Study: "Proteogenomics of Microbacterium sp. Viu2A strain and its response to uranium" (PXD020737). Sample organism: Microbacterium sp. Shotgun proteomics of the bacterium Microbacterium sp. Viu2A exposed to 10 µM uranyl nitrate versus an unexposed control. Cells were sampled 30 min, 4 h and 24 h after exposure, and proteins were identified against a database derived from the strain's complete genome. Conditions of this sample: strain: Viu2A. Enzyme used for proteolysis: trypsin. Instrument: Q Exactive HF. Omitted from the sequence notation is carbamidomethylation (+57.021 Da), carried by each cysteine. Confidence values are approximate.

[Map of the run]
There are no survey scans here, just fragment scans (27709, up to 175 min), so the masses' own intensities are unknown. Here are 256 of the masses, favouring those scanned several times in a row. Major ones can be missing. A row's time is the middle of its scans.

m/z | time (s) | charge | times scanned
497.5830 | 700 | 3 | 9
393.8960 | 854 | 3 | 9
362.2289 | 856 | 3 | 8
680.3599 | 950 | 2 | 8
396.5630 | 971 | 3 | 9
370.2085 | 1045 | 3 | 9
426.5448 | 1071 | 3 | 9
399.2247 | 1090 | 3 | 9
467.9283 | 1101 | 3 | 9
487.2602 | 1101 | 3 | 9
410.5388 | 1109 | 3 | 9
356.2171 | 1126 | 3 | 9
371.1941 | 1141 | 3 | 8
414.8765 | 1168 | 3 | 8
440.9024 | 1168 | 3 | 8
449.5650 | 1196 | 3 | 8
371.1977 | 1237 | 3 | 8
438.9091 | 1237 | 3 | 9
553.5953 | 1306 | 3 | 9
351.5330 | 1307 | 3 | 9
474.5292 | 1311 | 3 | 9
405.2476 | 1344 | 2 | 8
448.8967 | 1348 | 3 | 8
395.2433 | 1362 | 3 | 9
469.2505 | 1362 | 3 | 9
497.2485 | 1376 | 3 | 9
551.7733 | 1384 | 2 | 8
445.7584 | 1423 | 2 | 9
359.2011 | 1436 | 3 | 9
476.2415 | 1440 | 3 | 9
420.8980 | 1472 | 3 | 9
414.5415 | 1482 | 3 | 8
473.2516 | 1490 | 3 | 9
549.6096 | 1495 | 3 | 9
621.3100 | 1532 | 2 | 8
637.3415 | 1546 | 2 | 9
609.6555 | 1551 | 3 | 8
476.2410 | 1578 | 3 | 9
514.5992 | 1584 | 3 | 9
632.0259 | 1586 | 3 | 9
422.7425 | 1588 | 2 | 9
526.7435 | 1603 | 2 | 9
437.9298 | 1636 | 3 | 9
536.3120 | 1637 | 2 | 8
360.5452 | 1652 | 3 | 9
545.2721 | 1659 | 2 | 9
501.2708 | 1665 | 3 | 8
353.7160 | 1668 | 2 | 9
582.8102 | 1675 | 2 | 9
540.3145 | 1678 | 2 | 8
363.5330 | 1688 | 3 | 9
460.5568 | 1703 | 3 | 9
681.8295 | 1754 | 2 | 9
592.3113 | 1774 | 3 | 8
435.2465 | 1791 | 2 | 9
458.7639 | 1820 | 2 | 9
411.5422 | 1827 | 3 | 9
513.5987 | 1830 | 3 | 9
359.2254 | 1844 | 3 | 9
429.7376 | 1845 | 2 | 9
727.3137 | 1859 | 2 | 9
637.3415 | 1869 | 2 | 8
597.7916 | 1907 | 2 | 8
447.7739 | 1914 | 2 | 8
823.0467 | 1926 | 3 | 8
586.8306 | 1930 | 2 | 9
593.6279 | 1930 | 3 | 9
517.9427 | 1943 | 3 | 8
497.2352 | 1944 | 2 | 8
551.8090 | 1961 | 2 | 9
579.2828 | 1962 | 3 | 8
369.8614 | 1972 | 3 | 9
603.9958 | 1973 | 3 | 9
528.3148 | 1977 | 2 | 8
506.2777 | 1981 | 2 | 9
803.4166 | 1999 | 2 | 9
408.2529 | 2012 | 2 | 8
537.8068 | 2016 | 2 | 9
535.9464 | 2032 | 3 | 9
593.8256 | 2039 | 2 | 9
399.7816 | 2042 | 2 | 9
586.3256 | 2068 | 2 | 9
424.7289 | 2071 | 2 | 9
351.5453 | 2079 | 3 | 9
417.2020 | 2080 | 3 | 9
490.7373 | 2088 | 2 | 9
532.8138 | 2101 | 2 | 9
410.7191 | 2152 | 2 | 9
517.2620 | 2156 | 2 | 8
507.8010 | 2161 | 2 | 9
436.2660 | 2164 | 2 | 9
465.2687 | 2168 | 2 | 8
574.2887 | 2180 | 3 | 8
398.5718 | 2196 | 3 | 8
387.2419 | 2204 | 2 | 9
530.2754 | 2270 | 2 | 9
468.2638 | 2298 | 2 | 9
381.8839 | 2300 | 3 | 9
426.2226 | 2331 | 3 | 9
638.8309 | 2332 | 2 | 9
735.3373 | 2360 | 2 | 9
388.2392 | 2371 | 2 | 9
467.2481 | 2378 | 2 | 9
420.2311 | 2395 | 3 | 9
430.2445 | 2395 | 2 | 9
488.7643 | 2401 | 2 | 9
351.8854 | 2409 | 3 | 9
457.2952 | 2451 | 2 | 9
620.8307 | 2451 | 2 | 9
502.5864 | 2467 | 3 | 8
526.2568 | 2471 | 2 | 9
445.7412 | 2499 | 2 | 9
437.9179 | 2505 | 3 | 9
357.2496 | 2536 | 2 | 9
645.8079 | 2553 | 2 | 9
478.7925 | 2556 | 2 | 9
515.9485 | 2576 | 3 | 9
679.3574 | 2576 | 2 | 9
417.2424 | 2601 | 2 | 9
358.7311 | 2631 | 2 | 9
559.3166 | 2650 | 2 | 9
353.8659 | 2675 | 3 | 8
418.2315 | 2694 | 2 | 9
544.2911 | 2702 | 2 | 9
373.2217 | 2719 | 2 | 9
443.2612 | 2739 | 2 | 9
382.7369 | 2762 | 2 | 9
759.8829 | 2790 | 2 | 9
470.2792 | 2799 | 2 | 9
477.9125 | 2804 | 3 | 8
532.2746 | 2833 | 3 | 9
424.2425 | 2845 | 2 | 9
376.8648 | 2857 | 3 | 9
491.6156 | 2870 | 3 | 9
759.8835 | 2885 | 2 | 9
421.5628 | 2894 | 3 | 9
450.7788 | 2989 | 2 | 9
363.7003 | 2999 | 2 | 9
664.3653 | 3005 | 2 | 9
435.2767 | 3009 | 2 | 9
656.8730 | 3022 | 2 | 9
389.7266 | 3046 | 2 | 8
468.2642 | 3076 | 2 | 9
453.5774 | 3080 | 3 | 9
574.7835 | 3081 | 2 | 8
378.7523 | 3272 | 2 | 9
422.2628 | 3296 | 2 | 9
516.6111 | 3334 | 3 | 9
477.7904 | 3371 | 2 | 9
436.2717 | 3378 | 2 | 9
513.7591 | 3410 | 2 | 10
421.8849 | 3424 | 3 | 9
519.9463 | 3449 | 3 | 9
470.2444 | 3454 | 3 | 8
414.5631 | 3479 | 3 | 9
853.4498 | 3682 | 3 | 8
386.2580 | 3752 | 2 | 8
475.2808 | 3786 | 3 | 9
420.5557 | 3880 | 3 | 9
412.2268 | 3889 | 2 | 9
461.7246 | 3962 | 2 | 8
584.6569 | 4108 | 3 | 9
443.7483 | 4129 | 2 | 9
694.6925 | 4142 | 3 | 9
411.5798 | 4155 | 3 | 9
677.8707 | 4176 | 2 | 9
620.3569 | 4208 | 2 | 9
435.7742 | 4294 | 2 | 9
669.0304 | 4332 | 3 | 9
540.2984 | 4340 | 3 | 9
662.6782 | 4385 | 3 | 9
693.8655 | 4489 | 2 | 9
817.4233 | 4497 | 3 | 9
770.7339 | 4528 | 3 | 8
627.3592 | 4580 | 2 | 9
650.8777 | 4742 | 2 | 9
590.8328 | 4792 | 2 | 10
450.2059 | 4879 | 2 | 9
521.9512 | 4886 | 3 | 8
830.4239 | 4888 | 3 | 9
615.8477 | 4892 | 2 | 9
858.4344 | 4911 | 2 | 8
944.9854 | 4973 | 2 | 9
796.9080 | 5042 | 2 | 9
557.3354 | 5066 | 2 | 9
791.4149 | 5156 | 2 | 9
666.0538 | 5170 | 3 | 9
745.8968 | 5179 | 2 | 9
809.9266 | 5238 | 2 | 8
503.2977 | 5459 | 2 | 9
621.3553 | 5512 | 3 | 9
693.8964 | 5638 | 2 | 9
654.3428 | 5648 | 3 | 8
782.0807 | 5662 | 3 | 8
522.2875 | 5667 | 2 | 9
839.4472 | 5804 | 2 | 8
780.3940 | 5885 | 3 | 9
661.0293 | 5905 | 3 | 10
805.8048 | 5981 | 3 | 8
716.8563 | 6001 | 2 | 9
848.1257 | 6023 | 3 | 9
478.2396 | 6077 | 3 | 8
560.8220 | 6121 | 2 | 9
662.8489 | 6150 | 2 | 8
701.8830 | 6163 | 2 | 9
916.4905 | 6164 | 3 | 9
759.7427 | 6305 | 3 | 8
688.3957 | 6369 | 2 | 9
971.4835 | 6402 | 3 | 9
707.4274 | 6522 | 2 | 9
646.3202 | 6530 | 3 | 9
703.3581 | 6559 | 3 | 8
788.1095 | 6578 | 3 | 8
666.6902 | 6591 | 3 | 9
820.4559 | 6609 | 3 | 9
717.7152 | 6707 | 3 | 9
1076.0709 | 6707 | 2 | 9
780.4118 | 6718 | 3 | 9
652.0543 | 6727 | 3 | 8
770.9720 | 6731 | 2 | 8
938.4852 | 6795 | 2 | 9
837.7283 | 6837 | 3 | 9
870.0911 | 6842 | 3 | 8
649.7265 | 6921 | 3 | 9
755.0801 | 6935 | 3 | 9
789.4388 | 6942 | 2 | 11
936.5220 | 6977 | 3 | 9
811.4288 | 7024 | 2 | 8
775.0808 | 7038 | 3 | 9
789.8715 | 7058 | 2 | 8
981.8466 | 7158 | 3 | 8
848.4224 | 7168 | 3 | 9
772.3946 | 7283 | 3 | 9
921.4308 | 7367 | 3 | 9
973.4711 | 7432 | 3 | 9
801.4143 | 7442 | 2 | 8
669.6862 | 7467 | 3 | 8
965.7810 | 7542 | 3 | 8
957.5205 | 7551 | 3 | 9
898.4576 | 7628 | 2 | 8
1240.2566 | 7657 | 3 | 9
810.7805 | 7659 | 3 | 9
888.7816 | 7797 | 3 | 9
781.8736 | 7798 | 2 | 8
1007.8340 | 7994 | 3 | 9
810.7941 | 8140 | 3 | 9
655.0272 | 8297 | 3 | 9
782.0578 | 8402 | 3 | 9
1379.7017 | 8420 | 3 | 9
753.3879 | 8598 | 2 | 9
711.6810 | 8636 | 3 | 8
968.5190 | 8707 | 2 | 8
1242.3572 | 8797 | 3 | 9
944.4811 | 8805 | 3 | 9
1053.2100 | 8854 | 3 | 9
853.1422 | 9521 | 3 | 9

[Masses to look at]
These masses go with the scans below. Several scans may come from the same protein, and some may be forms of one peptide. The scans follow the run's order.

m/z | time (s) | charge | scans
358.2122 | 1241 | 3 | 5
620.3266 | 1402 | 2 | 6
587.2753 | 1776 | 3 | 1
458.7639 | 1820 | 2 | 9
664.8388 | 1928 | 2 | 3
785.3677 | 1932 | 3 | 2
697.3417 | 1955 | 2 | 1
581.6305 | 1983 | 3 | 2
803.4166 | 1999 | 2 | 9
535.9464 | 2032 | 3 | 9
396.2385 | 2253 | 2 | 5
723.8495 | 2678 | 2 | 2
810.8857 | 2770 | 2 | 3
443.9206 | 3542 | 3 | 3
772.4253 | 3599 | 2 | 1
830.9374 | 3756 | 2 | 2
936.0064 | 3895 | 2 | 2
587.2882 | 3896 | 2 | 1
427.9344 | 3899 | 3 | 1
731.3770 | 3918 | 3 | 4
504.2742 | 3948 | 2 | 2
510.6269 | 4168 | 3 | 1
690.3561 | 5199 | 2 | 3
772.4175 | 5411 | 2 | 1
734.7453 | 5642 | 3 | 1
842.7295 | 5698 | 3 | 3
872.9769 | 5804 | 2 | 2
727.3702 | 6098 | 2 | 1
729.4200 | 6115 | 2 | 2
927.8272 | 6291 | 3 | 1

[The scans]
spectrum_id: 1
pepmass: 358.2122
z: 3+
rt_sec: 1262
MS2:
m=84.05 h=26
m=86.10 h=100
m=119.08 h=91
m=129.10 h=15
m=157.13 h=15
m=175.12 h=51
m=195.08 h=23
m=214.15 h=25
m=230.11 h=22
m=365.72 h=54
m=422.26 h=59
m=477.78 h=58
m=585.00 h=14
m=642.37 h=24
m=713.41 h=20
Best hit: TQIASLQRR (good)
Source protein: Sn-glycerol-3-phosphate ABC transporter ATP-binding protein UgpC (ugpC, A0ACD4B422, Microbacterium maritypicum)
Fragment ions: Q-NH3 immonium = 84.05, L/I immonium = 86.10, y1 = 175.12, b2 = 230.11, y6^2 = 365.72, y7^2 = 422.26, y8-NH3^2 = 477.78, y5-NH3 = 642.37, y6-NH3 = 713.41

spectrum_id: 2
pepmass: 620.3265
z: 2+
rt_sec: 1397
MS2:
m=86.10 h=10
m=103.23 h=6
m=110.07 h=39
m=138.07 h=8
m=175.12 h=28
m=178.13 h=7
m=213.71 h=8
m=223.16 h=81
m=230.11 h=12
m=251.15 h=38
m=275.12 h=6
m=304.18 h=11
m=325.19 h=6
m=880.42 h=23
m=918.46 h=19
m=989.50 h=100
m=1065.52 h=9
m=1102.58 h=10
Best hit: HIAGGVGVGESTR (good)
Source protein: Homoserine dehydrogenase (F6W70_06435, A0AAD3ZZJ3, Microbacterium maritypicum)
Fragment ions: L/I immonium = 86.10, H immonium = 110.07, y1 = 175.12, a2 = 223.16, b2 = 251.15, b3-H2O = 304.18, y10 = 918.46, y11 = 989.50, b12 = 1065.52, y12 = 1102.58

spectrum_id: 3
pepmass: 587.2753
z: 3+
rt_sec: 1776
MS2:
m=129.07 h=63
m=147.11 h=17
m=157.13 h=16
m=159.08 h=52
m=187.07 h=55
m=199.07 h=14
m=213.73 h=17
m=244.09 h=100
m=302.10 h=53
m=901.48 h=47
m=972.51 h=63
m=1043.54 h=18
Best hit: GADADADTAASAHLASSTK (good)
Source protein: isochorismate synthase (F6W70_02810, A0AAD3X336, Microbacterium maritypicum)
Fragment ions: b2 = 129.07, y1 = 147.11, internal-AS = 159.08, internal-AD = 187.07, b3 = 244.09, internal-DAD = 302.10, y9 = 901.48, y10 = 972.51, y11 = 1043.54

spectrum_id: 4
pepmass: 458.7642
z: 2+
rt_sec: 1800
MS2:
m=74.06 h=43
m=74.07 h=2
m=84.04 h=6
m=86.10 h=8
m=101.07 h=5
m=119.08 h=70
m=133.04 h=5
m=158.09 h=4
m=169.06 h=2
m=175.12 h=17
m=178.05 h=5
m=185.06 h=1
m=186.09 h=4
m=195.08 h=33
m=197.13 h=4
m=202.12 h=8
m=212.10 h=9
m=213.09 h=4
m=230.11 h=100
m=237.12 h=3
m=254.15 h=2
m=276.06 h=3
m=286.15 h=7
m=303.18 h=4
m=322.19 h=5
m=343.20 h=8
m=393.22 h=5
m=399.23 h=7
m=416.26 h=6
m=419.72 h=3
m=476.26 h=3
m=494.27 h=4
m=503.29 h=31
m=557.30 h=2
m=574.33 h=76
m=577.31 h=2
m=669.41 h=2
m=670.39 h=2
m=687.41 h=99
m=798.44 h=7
Best hit: TQIASLQR (firm)
Source protein: Sn-glycerol-3-phosphate ABC transporter ATP-binding protein UgpC (ugpC, A0ACD4B422, Microbacterium maritypicum)
Fragment ions: a1 = 74.06, Q-NH3 immonium = 84.04, L/I immonium = 86.10, Q immonium = 101.07, y1-NH3 = 158.09, y1 = 175.12, a2 = 202.12, b2-H2O = 212.10, b2-NH3 = 213.09, b2 = 230.11, y2-NH3 = 286.15, y2 = 303.18, b3 = 343.20, y3-NH3 = 399.23, y3 = 416.26, y4 = 503.29, y5-NH3 = 557.30, y5 = 574.33, y6-H2O = 669.41, y6-NH3 = 670.39, y6 = 687.41, y7-NH3 = 798.44

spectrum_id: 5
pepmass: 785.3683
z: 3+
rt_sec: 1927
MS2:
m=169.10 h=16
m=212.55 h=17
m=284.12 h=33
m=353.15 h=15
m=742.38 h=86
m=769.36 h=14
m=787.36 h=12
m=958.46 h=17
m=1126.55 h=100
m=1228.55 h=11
Best hit: QPASSGASTPADSAPASEPASAGSPR (tentative)
Source protein: DNA polymerase III subunit gamma/tau (dnaX, A0A4Y4B545, Microbacterium maritypicum), if the peptide is right
Fragment ions: internal-PA = 169.10, internal-PAD = 284.12, y8 = 742.38, b9 = 787.36, y10 = 958.46, y12 = 1126.55, b14 = 1228.55

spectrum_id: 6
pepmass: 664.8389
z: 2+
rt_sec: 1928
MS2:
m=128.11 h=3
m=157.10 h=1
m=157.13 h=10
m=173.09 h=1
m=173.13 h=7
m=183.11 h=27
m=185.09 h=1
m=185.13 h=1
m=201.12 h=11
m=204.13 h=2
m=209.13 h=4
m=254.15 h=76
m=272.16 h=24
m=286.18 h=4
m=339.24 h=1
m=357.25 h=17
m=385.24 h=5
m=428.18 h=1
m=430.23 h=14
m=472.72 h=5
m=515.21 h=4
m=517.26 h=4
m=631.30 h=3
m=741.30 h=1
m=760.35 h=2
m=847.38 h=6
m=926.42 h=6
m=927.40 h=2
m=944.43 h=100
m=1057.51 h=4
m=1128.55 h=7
Best hit: VTAIPSENSPEGK (firm)
Source protein: Aconitate hydratase A (F6W70_08850, A0AAD3X587, Microbacterium maritypicum)
Fragment ions: internal-PS-CO = 157.10, internal-AI-CO = 157.13, internal-TA = 173.09, a2 = 173.13, b2-H2O = 183.11, internal-PS = 185.09, internal-AI = 185.13, b2 = 201.12, y2 = 204.13, b3-H2O = 254.15, b3 = 272.16, internal-TAI = 286.18, a4 = 357.25, b4 = 385.24, internal-PSEN = 428.18, y4 = 430.23, y9^2 = 472.72, internal-PSENS = 515.21, y5 = 517.26, y6 = 631.30, y7 = 760.35, y8 = 847.38, y9-H2O = 926.42, y9-NH3 = 927.40, y9 = 944.43, y10 = 1057.51, y11 = 1128.55

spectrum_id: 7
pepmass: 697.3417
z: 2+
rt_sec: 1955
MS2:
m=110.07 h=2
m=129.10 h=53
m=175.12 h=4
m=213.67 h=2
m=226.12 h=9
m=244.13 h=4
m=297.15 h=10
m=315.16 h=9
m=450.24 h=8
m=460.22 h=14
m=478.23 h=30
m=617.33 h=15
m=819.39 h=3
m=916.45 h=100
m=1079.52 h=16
Best hit: ADKYPSDTNVQR (good)
Source protein: Elongation factor Tu (tuf, A0ACD4B3X4, Microbacterium maritypicum)
Fragment ions: y1 = 175.12, internal-DK = 244.13, b3-H2O = 297.15, b3 = 315.16, a4 = 450.24, b4-H2O = 460.22, b4 = 478.23, y5 = 617.33, y7 = 819.39, y8 = 916.45, y9 = 1079.52

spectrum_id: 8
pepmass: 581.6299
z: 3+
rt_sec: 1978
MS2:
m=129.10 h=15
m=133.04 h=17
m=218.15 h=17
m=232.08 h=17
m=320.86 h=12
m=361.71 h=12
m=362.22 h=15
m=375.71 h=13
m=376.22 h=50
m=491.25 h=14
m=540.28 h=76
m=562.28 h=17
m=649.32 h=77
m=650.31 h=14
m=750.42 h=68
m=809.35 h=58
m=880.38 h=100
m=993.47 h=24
Best hit: APKDQPLIACSADGTAK (firm)
Source protein: Protein translocase subunit SecD (secD, A0AAD4A056, Microbacterium maritypicum)
Fragment ions: y1-H2O = 129.10, C(cam) immonium = 133.04, y2 = 218.15, internal-AC = 232.08, b7^2 = 375.71, y4 = 376.22, y5 = 491.25, b5 = 540.28, y6 = 562.28, y7 = 649.32, b7 = 750.42, y8 = 809.35, y9 = 880.38, y10 = 993.47

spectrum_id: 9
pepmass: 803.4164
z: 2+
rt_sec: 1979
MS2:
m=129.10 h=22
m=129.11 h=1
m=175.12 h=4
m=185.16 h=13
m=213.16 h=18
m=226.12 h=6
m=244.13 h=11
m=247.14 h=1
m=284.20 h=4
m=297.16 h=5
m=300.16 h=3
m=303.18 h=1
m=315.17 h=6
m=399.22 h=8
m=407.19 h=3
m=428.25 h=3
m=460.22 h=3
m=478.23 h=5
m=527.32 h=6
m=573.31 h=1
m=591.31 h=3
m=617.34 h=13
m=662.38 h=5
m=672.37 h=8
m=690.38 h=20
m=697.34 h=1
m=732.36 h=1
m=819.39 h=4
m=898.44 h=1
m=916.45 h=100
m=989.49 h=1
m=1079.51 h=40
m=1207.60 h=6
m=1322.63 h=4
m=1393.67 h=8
Against scan 7, this peptide measures about 212.15 Da heavier. The peaks in common include scan 7's y1, y5, y7, y8 and y9. Moved by the same mass: scan 7's b3 to 527.32 (b5 here), b4 to 690.38 (b6 here).
Best hit: VLADKYPSDTNVQR (firm)
Source protein: Elongation factor Tu (tuf, A0ACD4B3X4, Microbacterium maritypicum)
Fragment ions: R immonium = 129.11, y1 = 175.12, a2 = 185.16, b2 = 213.16, internal-DK = 244.13, b3 = 284.20, internal-LAD = 300.16, y2 = 303.18, internal-ADK = 315.17, b4 = 399.22, internal-DKY = 407.19, internal-LADK = 428.25, internal-ADKY = 478.23, b5 = 527.32, y5 = 617.34, a6 = 662.38, b6-H2O = 672.37, b6 = 690.38, y12^2 = 697.34, y6 = 732.36, y7 = 819.39, y8-H2O = 898.44, y8 = 916.45, b9 = 989.49, y9 = 1079.51, y10 = 1207.60, y11 = 1322.63, y12 = 1393.67

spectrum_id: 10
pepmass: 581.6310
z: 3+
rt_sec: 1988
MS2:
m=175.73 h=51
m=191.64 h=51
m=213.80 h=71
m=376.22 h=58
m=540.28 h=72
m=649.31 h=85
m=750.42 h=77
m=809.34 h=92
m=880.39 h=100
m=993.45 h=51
Same precursor as scan 8 and at about the same time. Recurring here: scan 8's b5, b7, y4, y7, y8, y9 and y10.
Best hit: APKDQPLIACSADGTAK (good)
Source protein: Protein translocase subunit SecD (secD, A0AAD4A056, Microbacterium maritypicum)
Fragment ions: y4 = 376.22, b5 = 540.28, y7 = 649.31, b7 = 750.42, y8 = 809.34, y9 = 880.39, y10 = 993.45

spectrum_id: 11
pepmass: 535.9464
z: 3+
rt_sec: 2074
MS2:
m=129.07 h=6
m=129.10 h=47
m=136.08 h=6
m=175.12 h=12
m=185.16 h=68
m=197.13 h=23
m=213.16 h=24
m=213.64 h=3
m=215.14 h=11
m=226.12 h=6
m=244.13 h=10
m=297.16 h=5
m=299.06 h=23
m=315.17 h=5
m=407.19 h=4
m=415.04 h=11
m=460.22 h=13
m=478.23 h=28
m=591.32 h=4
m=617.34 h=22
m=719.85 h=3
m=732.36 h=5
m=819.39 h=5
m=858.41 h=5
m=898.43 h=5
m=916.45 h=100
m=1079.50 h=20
The same neutral mass as scan 9, in a different charge state, but 2 min later. Recurring here: scan 9's b2, y1, y5, y6, y7, y8 and y9.
Best hit: VLADKYPSDTNVQR (firm)
Source protein: Elongation factor Tu (tuf, A0ACD4B3X4, Microbacterium maritypicum)
Fragment ions: Y immonium = 136.08, y1 = 175.12, a2 = 185.16, b2 = 213.16, internal-DK = 244.13, internal-ADK = 315.17, internal-DKY = 407.19, internal-ADKY = 478.23, y5 = 617.34, y6 = 732.36, y7 = 819.39, y8-H2O = 898.43, y8 = 916.45, y9 = 1079.50

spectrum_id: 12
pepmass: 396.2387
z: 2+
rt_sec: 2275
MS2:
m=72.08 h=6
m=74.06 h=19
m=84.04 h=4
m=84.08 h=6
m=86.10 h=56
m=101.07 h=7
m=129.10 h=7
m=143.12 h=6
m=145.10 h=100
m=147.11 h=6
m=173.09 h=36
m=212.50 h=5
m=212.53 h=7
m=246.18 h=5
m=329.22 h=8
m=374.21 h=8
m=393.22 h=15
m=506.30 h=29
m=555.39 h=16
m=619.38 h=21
Best hit: TAIIM[Oxidation]VK (firm)
Source protein: 6-phosphogluconate dehydrogenase, decarboxylating (gnd, A0A4Y4B400, Microbacterium maritypicum)
Fragment ions: V immonium = 72.08, a1 = 74.06, K-NH3 immonium = 84.08, L/I immonium = 86.10, y1-H2O = 129.10, a2 = 145.10, y1 = 147.11, b2 = 173.09, y2 = 246.18, y3-CH4SO = 329.22, internal-IIM[Oxidation] = 374.21, y3 = 393.22, y4 = 506.30, y5-CH4SO = 555.39, y5 = 619.38

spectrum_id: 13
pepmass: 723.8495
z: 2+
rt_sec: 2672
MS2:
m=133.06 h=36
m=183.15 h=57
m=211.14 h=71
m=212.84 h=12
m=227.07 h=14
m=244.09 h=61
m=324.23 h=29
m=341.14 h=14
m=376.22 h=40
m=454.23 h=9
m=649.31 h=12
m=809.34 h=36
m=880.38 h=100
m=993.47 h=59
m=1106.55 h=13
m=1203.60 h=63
Relative to scan 8, this peptide measures about 296.18 Da lighter. Recurring here: that scan's y4, y7, y8, y9 and y10. Moved by the same mass: that scan's b5 to 244.09 (b2 here), b7 to 454.23 (b4 here).
Best hit: DQPLIACSADGTAK (firm)
Source protein: Protein translocase subunit SecD (secD, A0AAD4A056, Microbacterium maritypicum)
Fragment ions: internal-PL-CO = 183.15, internal-PL = 211.14, b2-NH3 = 227.07, b2 = 244.09, internal-PLI = 324.23, b3 = 341.14, y4 = 376.22, b4 = 454.23, y7 = 649.31, y8 = 809.34, y9 = 880.38, y10 = 993.47, y11 = 1106.55, y12 = 1203.60

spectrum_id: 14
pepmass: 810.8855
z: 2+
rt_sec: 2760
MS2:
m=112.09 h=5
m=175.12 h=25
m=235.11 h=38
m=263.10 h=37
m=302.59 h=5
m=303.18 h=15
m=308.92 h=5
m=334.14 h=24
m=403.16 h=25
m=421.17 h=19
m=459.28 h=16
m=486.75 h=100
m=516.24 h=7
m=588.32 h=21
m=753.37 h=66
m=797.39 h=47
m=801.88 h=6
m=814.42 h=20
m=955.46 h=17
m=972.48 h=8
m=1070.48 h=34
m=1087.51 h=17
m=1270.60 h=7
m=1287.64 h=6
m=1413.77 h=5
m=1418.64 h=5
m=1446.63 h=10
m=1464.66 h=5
Best hit: DFASIDSAPEERQR (firm)
Source protein: Elongation factor Tu (tuf, A0ACD4B3X4, Microbacterium maritypicum)
Fragment ions: R-NH3 immonium = 112.09, y1 = 175.12, a2 = 235.11, b2 = 263.10, y2 = 303.18, b3 = 334.14, b4-H2O = 403.16, b4 = 421.17, y3 = 459.28, y8^2 = 486.75, b5-H2O = 516.24, y4 = 588.32, y13^2 = 753.37, y6-NH3 = 797.39, precursor-H2O^2 = 801.88, y6 = 814.42, y8-NH3 = 955.46, y8 = 972.48, y9-NH3 = 1070.48, y9 = 1087.51, y11-NH3 = 1270.60, y11 = 1287.64

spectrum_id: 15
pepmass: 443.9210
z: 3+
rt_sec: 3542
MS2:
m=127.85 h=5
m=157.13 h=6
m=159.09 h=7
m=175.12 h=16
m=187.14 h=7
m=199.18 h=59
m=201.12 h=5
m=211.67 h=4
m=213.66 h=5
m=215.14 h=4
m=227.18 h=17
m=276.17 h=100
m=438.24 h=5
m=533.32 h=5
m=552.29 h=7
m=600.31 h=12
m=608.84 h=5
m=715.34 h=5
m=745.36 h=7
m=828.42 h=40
Best hit: LILDIAGSRDTR (good)
Source protein: DNA-binding protein (NMQ05_18220, A0ACD4B6Q7, Microbacterium maritypicum)
Fragment ions: y1 = 175.12, a2 = 199.18, b2 = 227.18, y2 = 276.17, y8^2 = 438.24, y10^2 = 552.29, y11^2 = 608.84, y7-NH3 = 745.36

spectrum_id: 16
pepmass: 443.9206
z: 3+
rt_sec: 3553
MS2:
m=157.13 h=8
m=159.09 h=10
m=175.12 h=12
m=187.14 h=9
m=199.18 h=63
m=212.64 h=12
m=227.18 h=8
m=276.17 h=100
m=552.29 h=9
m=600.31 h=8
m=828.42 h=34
The same precursor as scan 15 and at about the same time. Shared peaks include scan 15's b2, y1, y2 and y10^2.
Best hit: LILDIAGSRDTR (good)
Source protein: DNA-binding protein (NMQ05_18220, A0ACD4B6Q7, Microbacterium maritypicum)
Fragment ions: y1 = 175.12, a2 = 199.18, b2 = 227.18, y2 = 276.17, y10^2 = 552.29

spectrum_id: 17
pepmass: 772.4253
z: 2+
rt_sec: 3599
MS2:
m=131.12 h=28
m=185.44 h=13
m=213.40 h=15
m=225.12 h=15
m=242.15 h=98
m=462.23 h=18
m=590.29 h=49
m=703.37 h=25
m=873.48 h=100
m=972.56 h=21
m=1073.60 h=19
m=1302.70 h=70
Best hit: IQAGTTVGLLGANGSGK (good)
Source protein: ABC transporter ATP-binding protein (PWF71_10755, A0AAJ5SHY4, Microbacterium maritypicum)
Fragment ions: b2-NH3 = 225.12, b2 = 242.15, y5 = 462.23, y7 = 590.29, y8 = 703.37, y10 = 873.48, y11 = 972.56, y12 = 1073.60, y15 = 1302.70

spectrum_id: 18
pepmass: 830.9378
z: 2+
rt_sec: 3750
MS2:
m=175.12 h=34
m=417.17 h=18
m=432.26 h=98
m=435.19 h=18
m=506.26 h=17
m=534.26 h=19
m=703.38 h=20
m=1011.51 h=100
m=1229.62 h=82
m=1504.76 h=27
Best hit: FGTEVVPLDRDTVGR (good)
Source protein: Sn-glycerol-3-phosphate ABC transporter ATP-binding protein UgpC (ugpC, A0ACD4B422, Microbacterium maritypicum)
Fragment ions: y1 = 175.12, b4-H2O = 417.17, y4 = 432.26, b4 = 435.19, y9-NH3^2 = 506.26, b5 = 534.26, y6 = 703.38, y9-NH3 = 1011.51, b11 = 1229.62

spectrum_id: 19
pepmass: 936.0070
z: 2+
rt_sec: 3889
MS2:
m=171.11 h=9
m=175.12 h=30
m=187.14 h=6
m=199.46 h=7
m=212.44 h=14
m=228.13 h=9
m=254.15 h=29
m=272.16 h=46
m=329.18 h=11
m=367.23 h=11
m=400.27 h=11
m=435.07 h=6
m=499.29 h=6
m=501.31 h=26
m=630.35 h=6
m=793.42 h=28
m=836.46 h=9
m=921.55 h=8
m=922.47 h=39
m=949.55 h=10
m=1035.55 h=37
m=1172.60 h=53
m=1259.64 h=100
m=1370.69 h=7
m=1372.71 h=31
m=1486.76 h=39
Best hit: GITINISHIEYETPKR (firm)
Source protein: Elongation factor Tu (tuf, A0ACD4B3X4, Microbacterium maritypicum)
Fragment ions: b2 = 171.11, y1 = 175.12, internal-IN = 228.13, b3-H2O = 254.15, b3 = 272.16, internal-TIN = 329.18, b4-H2O = 367.23, y3 = 400.27, b5 = 499.29, y4 = 501.31, y5 = 630.35, y6 = 793.42, b8 = 836.46, a9 = 921.55, y7 = 922.47, b9 = 949.55, y8 = 1035.55, y9 = 1172.60, y10 = 1259.64, b12 = 1370.69, y11 = 1372.71, y12 = 1486.76

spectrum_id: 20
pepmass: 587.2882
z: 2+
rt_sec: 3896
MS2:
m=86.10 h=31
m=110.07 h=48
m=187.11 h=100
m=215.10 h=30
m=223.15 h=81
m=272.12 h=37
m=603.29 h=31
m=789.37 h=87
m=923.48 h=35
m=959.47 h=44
Best hit: DVGLWNDAQR (good)
Source protein: Oxidoreductase (MLI01_14720, A0A4Y4B8P7, Microbacterium maritypicum)
Fragment ions: L/I immonium = 86.10, a2 = 187.11, b2 = 215.10, b3 = 272.12, y5 = 603.29, y6 = 789.37, y8 = 959.47

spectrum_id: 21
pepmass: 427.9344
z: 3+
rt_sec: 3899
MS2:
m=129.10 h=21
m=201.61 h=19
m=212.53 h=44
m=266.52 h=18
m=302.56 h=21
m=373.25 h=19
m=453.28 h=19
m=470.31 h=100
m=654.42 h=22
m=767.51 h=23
Best hit: IGTDKLALPVVR (good)
Source protein: Polysaccharide deacetylase family protein (NMQ05_06265, A0ACD4B9Z7, Microbacterium maritypicum)
Fragment ions: y3 = 373.25, y4-NH3 = 453.28, y4 = 470.31, y6 = 654.42, y7 = 767.51

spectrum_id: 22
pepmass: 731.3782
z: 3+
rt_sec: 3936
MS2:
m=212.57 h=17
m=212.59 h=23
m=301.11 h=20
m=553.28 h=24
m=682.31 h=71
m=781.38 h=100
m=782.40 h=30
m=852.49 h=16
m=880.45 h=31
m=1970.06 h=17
Best hit: LKNAMVAAVNDGQVVEGGYTR (tentative)
Source protein: Aconitate hydratase A (F6W70_08850, A0AAD3X587, Microbacterium maritypicum), if the peptide is right
Fragment ions: internal-DGQ = 301.11, y5 = 553.28, y6 = 682.31, y7 = 781.38, y8 = 880.45

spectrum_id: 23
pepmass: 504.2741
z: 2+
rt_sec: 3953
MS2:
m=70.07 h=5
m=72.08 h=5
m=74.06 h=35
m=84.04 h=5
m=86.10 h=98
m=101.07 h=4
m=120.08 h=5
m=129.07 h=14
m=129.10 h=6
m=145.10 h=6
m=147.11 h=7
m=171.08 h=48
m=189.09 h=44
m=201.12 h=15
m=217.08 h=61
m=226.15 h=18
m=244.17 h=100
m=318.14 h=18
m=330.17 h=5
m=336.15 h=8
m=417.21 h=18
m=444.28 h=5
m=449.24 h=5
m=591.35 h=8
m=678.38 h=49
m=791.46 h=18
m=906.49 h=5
Best hit: TDISFTVPK (firm)
Source protein: Aspartate kinase (NMQ05_13965, A0ACD4B3Z8, Microbacterium maritypicum)
Fragment ions: P immonium = 70.07, V immonium = 72.08, a1 = 74.06, L/I immonium = 86.10, F immonium = 120.08, y1-H2O = 129.10, y1 = 147.11, a2 = 189.09, internal-IS = 201.12, b2 = 217.08, y2-H2O = 226.15, y2 = 244.17, internal-SFT-H2O = 318.14, b3 = 330.17, internal-SFT = 336.15, y4 = 444.28, y5 = 591.35, y6 = 678.38, y7 = 791.46, y8 = 906.49

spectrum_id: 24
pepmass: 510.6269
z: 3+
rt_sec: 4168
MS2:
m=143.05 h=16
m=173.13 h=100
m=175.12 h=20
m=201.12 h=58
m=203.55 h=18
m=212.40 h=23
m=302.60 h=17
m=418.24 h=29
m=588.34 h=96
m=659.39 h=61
Best hit: TVVLAGATSAAGLATAR (good)
Source protein: SDR family oxidoreductase (F6W70_02640, A0AAD3X320, Microbacterium maritypicum)
Fragment ions: a2 = 173.13, y1 = 175.12, b2 = 201.12, y4 = 418.24, y6 = 588.34, y7 = 659.39

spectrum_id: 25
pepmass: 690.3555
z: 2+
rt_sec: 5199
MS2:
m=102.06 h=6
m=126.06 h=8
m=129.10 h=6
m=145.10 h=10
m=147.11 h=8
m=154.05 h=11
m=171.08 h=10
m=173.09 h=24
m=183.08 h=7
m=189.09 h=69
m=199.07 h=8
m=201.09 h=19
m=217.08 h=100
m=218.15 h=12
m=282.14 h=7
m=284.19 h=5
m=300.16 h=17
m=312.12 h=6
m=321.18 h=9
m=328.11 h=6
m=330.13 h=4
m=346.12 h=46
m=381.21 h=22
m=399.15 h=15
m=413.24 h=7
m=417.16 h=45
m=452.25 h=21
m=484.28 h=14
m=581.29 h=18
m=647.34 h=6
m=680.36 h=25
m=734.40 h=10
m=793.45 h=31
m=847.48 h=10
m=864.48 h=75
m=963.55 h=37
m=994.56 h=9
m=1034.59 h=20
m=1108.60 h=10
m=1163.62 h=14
Best hit: SEEAVALVEAYAK (firm)
Source protein: Aconitate hydratase A (F6W70_08850, A0AAD3X587, Microbacterium maritypicum)
Fragment ions: E immonium = 102.06, y1-H2O = 129.10, y1 = 147.11, internal-EA-H2O = 183.08, a2 = 189.09, b2-H2O = 199.07, internal-EA = 201.09, b2 = 217.08, y2 = 218.15, internal-EAV-H2O = 282.14, internal-VAL = 284.19, internal-EAV = 300.16, internal-EEA-H2O = 312.12, b3-H2O = 328.11, internal-EEA = 330.13, b3 = 346.12, y3 = 381.21, b4-H2O = 399.15, internal-ALVE = 413.24, b4 = 417.16, y4 = 452.25, y5 = 581.29, y6 = 680.36, y7 = 793.45, y8 = 864.48, y9 = 963.55, y10 = 1034.59, y11 = 1163.62
Looks chimeric with: TAVNFLTNVVSSK [z=2] - b2 = 173.09, y3 = 321.18, y7 = 734.40, y9 = 994.56, y10 = 1108.60

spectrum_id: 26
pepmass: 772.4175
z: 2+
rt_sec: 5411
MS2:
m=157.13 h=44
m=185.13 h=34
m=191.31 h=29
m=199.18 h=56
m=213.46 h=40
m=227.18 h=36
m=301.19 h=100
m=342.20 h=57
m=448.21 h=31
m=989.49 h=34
Best hit: LIDLTTLEGADTPGK (tentative)
Source protein: Deoxyribose-phosphate aldolase (deoC, A0ACD4BAI1, Microbacterium maritypicum), if the peptide is right
Fragment ions: a2 = 199.18, b2 = 227.18, y3 = 301.19, b3 = 342.20

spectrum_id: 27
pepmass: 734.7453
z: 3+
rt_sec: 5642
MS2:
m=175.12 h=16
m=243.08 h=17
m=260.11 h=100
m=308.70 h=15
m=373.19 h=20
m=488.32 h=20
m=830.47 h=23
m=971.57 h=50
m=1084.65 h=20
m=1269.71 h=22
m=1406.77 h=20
Best hit: MQLAVPGVHNAINAAGAVTVLR (good)
Source protein: UDP-N-acetylmuramate--L-alanine ligase (murC, A0AAD3X627, Microbacterium maritypicum)
Fragment ions: y1 = 175.12, b2-NH3 = 243.08, b2 = 260.11, b3 = 373.19, y4 = 488.32, y17^2 = 830.47, y10 = 971.57, y11 = 1084.65, y13 = 1269.71, y14 = 1406.77

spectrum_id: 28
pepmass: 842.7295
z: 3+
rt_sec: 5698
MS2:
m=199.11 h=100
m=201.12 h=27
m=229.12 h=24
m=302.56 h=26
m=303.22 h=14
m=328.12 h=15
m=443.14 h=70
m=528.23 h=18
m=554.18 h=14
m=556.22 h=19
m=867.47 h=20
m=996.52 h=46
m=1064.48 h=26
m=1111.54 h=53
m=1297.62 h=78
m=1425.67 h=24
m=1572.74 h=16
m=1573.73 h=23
Best hit: SLPTPDDDIFQWDENSTYVRK (good)
Source protein: a variant or close relative of Aconitate hydratase A (F6W70_08850, A0AAD3X587, Microbacterium maritypicum)
Fragment ions: internal-PT = 199.11, b2 = 201.12, internal-DI = 229.12, y2 = 303.22, internal-PDD = 328.12, internal-PDDD = 443.14, internal-PDDDI = 556.22, y7 = 867.47, y8 = 996.52, y17^2 = 1064.48, y9 = 1111.54, y10 = 1297.62, y11 = 1425.67, y12 = 1572.74, y12+i = 1573.73

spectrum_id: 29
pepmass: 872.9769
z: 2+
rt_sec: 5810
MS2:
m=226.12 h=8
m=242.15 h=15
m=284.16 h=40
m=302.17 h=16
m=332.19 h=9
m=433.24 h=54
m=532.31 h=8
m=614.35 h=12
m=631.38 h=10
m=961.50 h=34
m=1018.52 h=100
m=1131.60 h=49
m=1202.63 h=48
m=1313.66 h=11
Best hit: TSILQAIGSGADVVTANK (firm)
Source protein: Homoserine dehydrogenase (F6W70_06435, A0AAD3ZZJ3, Microbacterium maritypicum)
Fragment ions: internal-LQ = 242.15, b3-H2O = 284.16, b3 = 302.17, y3 = 332.19, y4 = 433.24, y5 = 532.31, b6 = 614.35, y6 = 631.38, y10 = 961.50, y11 = 1018.52, y12 = 1131.60, y13 = 1202.63, y14-NH3 = 1313.66

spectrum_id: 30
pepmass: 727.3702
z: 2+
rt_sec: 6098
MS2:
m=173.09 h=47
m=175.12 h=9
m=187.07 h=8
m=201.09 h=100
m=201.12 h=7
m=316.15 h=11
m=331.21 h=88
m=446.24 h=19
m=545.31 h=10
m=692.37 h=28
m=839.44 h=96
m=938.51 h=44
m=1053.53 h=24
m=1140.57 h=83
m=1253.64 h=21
Best hit: AEISDVFFVDGVR (firm)
Source protein: Thiolase family protein (NMQ05_08500, A0ACD4BAB6, Microbacterium maritypicum)
Fragment ions: a2 = 173.09, y1 = 175.12, b2 = 201.09, internal-ISD = 316.15, y3 = 331.21, y4 = 446.24, y5 = 545.31, y6 = 692.37, y7 = 839.44, y8 = 938.51, y9 = 1053.53, y10 = 1140.57, y11 = 1253.64

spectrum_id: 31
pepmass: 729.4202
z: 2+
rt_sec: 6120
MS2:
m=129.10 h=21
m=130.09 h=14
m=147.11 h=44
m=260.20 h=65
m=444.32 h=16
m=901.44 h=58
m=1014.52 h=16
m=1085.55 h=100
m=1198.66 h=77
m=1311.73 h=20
Best hit: SRDDLQSVIALLK (good)
Source protein: YajQ family cyclic di-GMP-binding protein (NMQ05_14680, A0ACD4B4C5, Microbacterium maritypicum)
Fragment ions: y1-H2O = 129.10, y1-NH3 = 130.09, y1 = 147.11, y2 = 260.20, y4 = 444.32, b8 = 901.44, b9 = 1014.52, b10 = 1085.55, b11 = 1198.66, b12 = 1311.73

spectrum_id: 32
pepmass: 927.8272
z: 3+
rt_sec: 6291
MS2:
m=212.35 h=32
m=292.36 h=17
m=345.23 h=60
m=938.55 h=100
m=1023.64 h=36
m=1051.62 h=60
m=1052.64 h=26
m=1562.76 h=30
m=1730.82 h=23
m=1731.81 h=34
Best hit: RVVIAAAEAGIPAPAFSSSLSYYDGIR (tentative)
Source protein: 6-phosphogluconate dehydrogenase, decarboxylating (gnd, A0A4Y4B400, Microbacterium maritypicum), if the peptide is right
Fragment ions: y3 = 345.23, b10 = 938.55, a11 = 1023.64, b11 = 1051.62, y14 = 1562.76, y16 = 1730.82, y16+i = 1731.81

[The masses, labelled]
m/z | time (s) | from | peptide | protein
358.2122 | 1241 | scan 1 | TQIASLQRR | ugpC
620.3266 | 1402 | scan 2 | HIAGGVGVGESTR | Homoserine dehydrogenase (A0AAD3ZZJ3)
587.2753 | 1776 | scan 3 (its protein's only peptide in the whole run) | GADADADTAASAHLASSTK | isochorismate synthase (A0AAD3X336) (rests on one peptide)
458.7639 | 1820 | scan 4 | TQIASLQR | ugpC
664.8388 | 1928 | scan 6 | VTAIPSENSPEGK | Aconitate hydratase A (A0AAD3X587)
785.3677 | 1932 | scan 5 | QPASSGASTPADSAPASEPASAGSPR (uncertain) | dnaX, if the peptide is right
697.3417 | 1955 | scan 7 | ADKYPSDTNVQR | tuf
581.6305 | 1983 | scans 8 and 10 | APKDQPLIACSADGTAK | secD
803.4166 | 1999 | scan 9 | VLADKYPSDTNVQR | tuf
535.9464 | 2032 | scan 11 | VLADKYPSDTNVQR | tuf
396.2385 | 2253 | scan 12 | TAIIM[Oxidation]VK | gnd
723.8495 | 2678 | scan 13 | DQPLIACSADGTAK | secD
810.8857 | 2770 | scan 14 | DFASIDSAPEERQR | tuf
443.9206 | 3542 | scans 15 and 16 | LILDIAGSRDTR | DNA-binding protein (A0ACD4B6Q7)
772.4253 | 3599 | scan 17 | IQAGTTVGLLGANGSGK | ABC transporter ATP-binding protein (A0AAJ5SHY4)
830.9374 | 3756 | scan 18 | FGTEVVPLDRDTVGR | ugpC
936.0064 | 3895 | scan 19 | GITINISHIEYETPKR | tuf
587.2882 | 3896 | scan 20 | DVGLWNDAQR | Oxidoreductase (A0A4Y4B8P7)
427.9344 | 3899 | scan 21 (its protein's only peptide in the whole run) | IGTDKLALPVVR | Polysaccharide deacetylase family protein (A0ACD4B9Z7) (rests on one peptide)
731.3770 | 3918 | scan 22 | LKNAMVAAVNDGQVVEGGYTR (uncertain) | Aconitate hydratase A (A0AAD3X587), if the peptide is right
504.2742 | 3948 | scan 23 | TDISFTVPK | Aspartate kinase (A0ACD4B3Z8)
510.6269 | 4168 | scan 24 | TVVLAGATSAAGLATAR | SDR family oxidoreductase (A0AAD3X320)
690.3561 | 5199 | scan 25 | SEEAVALVEAYAK | Aconitate hydratase A (A0AAD3X587)
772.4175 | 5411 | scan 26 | LIDLTTLEGADTPGK (uncertain) | deoC, if the peptide is right
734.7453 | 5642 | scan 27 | MQLAVPGVHNAINAAGAVTVLR | murC
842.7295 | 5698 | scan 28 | SLPTPDDDIFQWDENSTYVRK | a variant or close relative of Aconitate hydratase A (A0AAD3X587)
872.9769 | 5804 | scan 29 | TSILQAIGSGADVVTANK | Homoserine dehydrogenase (A0AAD3ZZJ3)
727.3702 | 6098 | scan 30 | AEISDVFFVDGVR | Thiolase family protein (A0ACD4BAB6)
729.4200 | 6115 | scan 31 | SRDDLQSVIALLK | YajQ family cyclic di-GMP-binding protein (A0ACD4B4C5)
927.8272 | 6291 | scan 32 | RVVIAAAEAGIPAPAFSSSLSYYDGIR (uncertain) | gnd, if the peptide is right

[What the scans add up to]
- Scans 1, 4 and 18: 3 peptides of Sn-glycerol-3-phosphate ABC transporter ATP-binding protein UgpC (ugpC, A0ACD4B422, Microbacterium maritypicum). These scans cover residues 176-184 and 255-269 of its 367 residues.
- Scans 2 and 29: 2 peptides of Homoserine dehydrogenase (F6W70_06435, A0AAD3ZZJ3, Microbacterium maritypicum). These scans cover residues 89-106 and 326-338 of its 434 residues.
- Scans 6, 25 and 28: 3 peptides of Aconitate hydratase A (F6W70_08850, A0AAD3X587, Microbacterium maritypicum) or of its close relatives. Scan 22 may belong here too.
- Scans 7, 9, 11, 14 and 19: 4 peptides of Elongation factor Tu (tuf, A0ACD4B3X4, Microbacterium maritypicum). These scans cover residues 35-78 of its 396 residues.
- Scans 8, 10 and 13: 2 peptides of Protein translocase subunit SecD (secD, A0AAD4A056, Microbacterium maritypicum). These scans cover residues 200-216 of its 582 residues.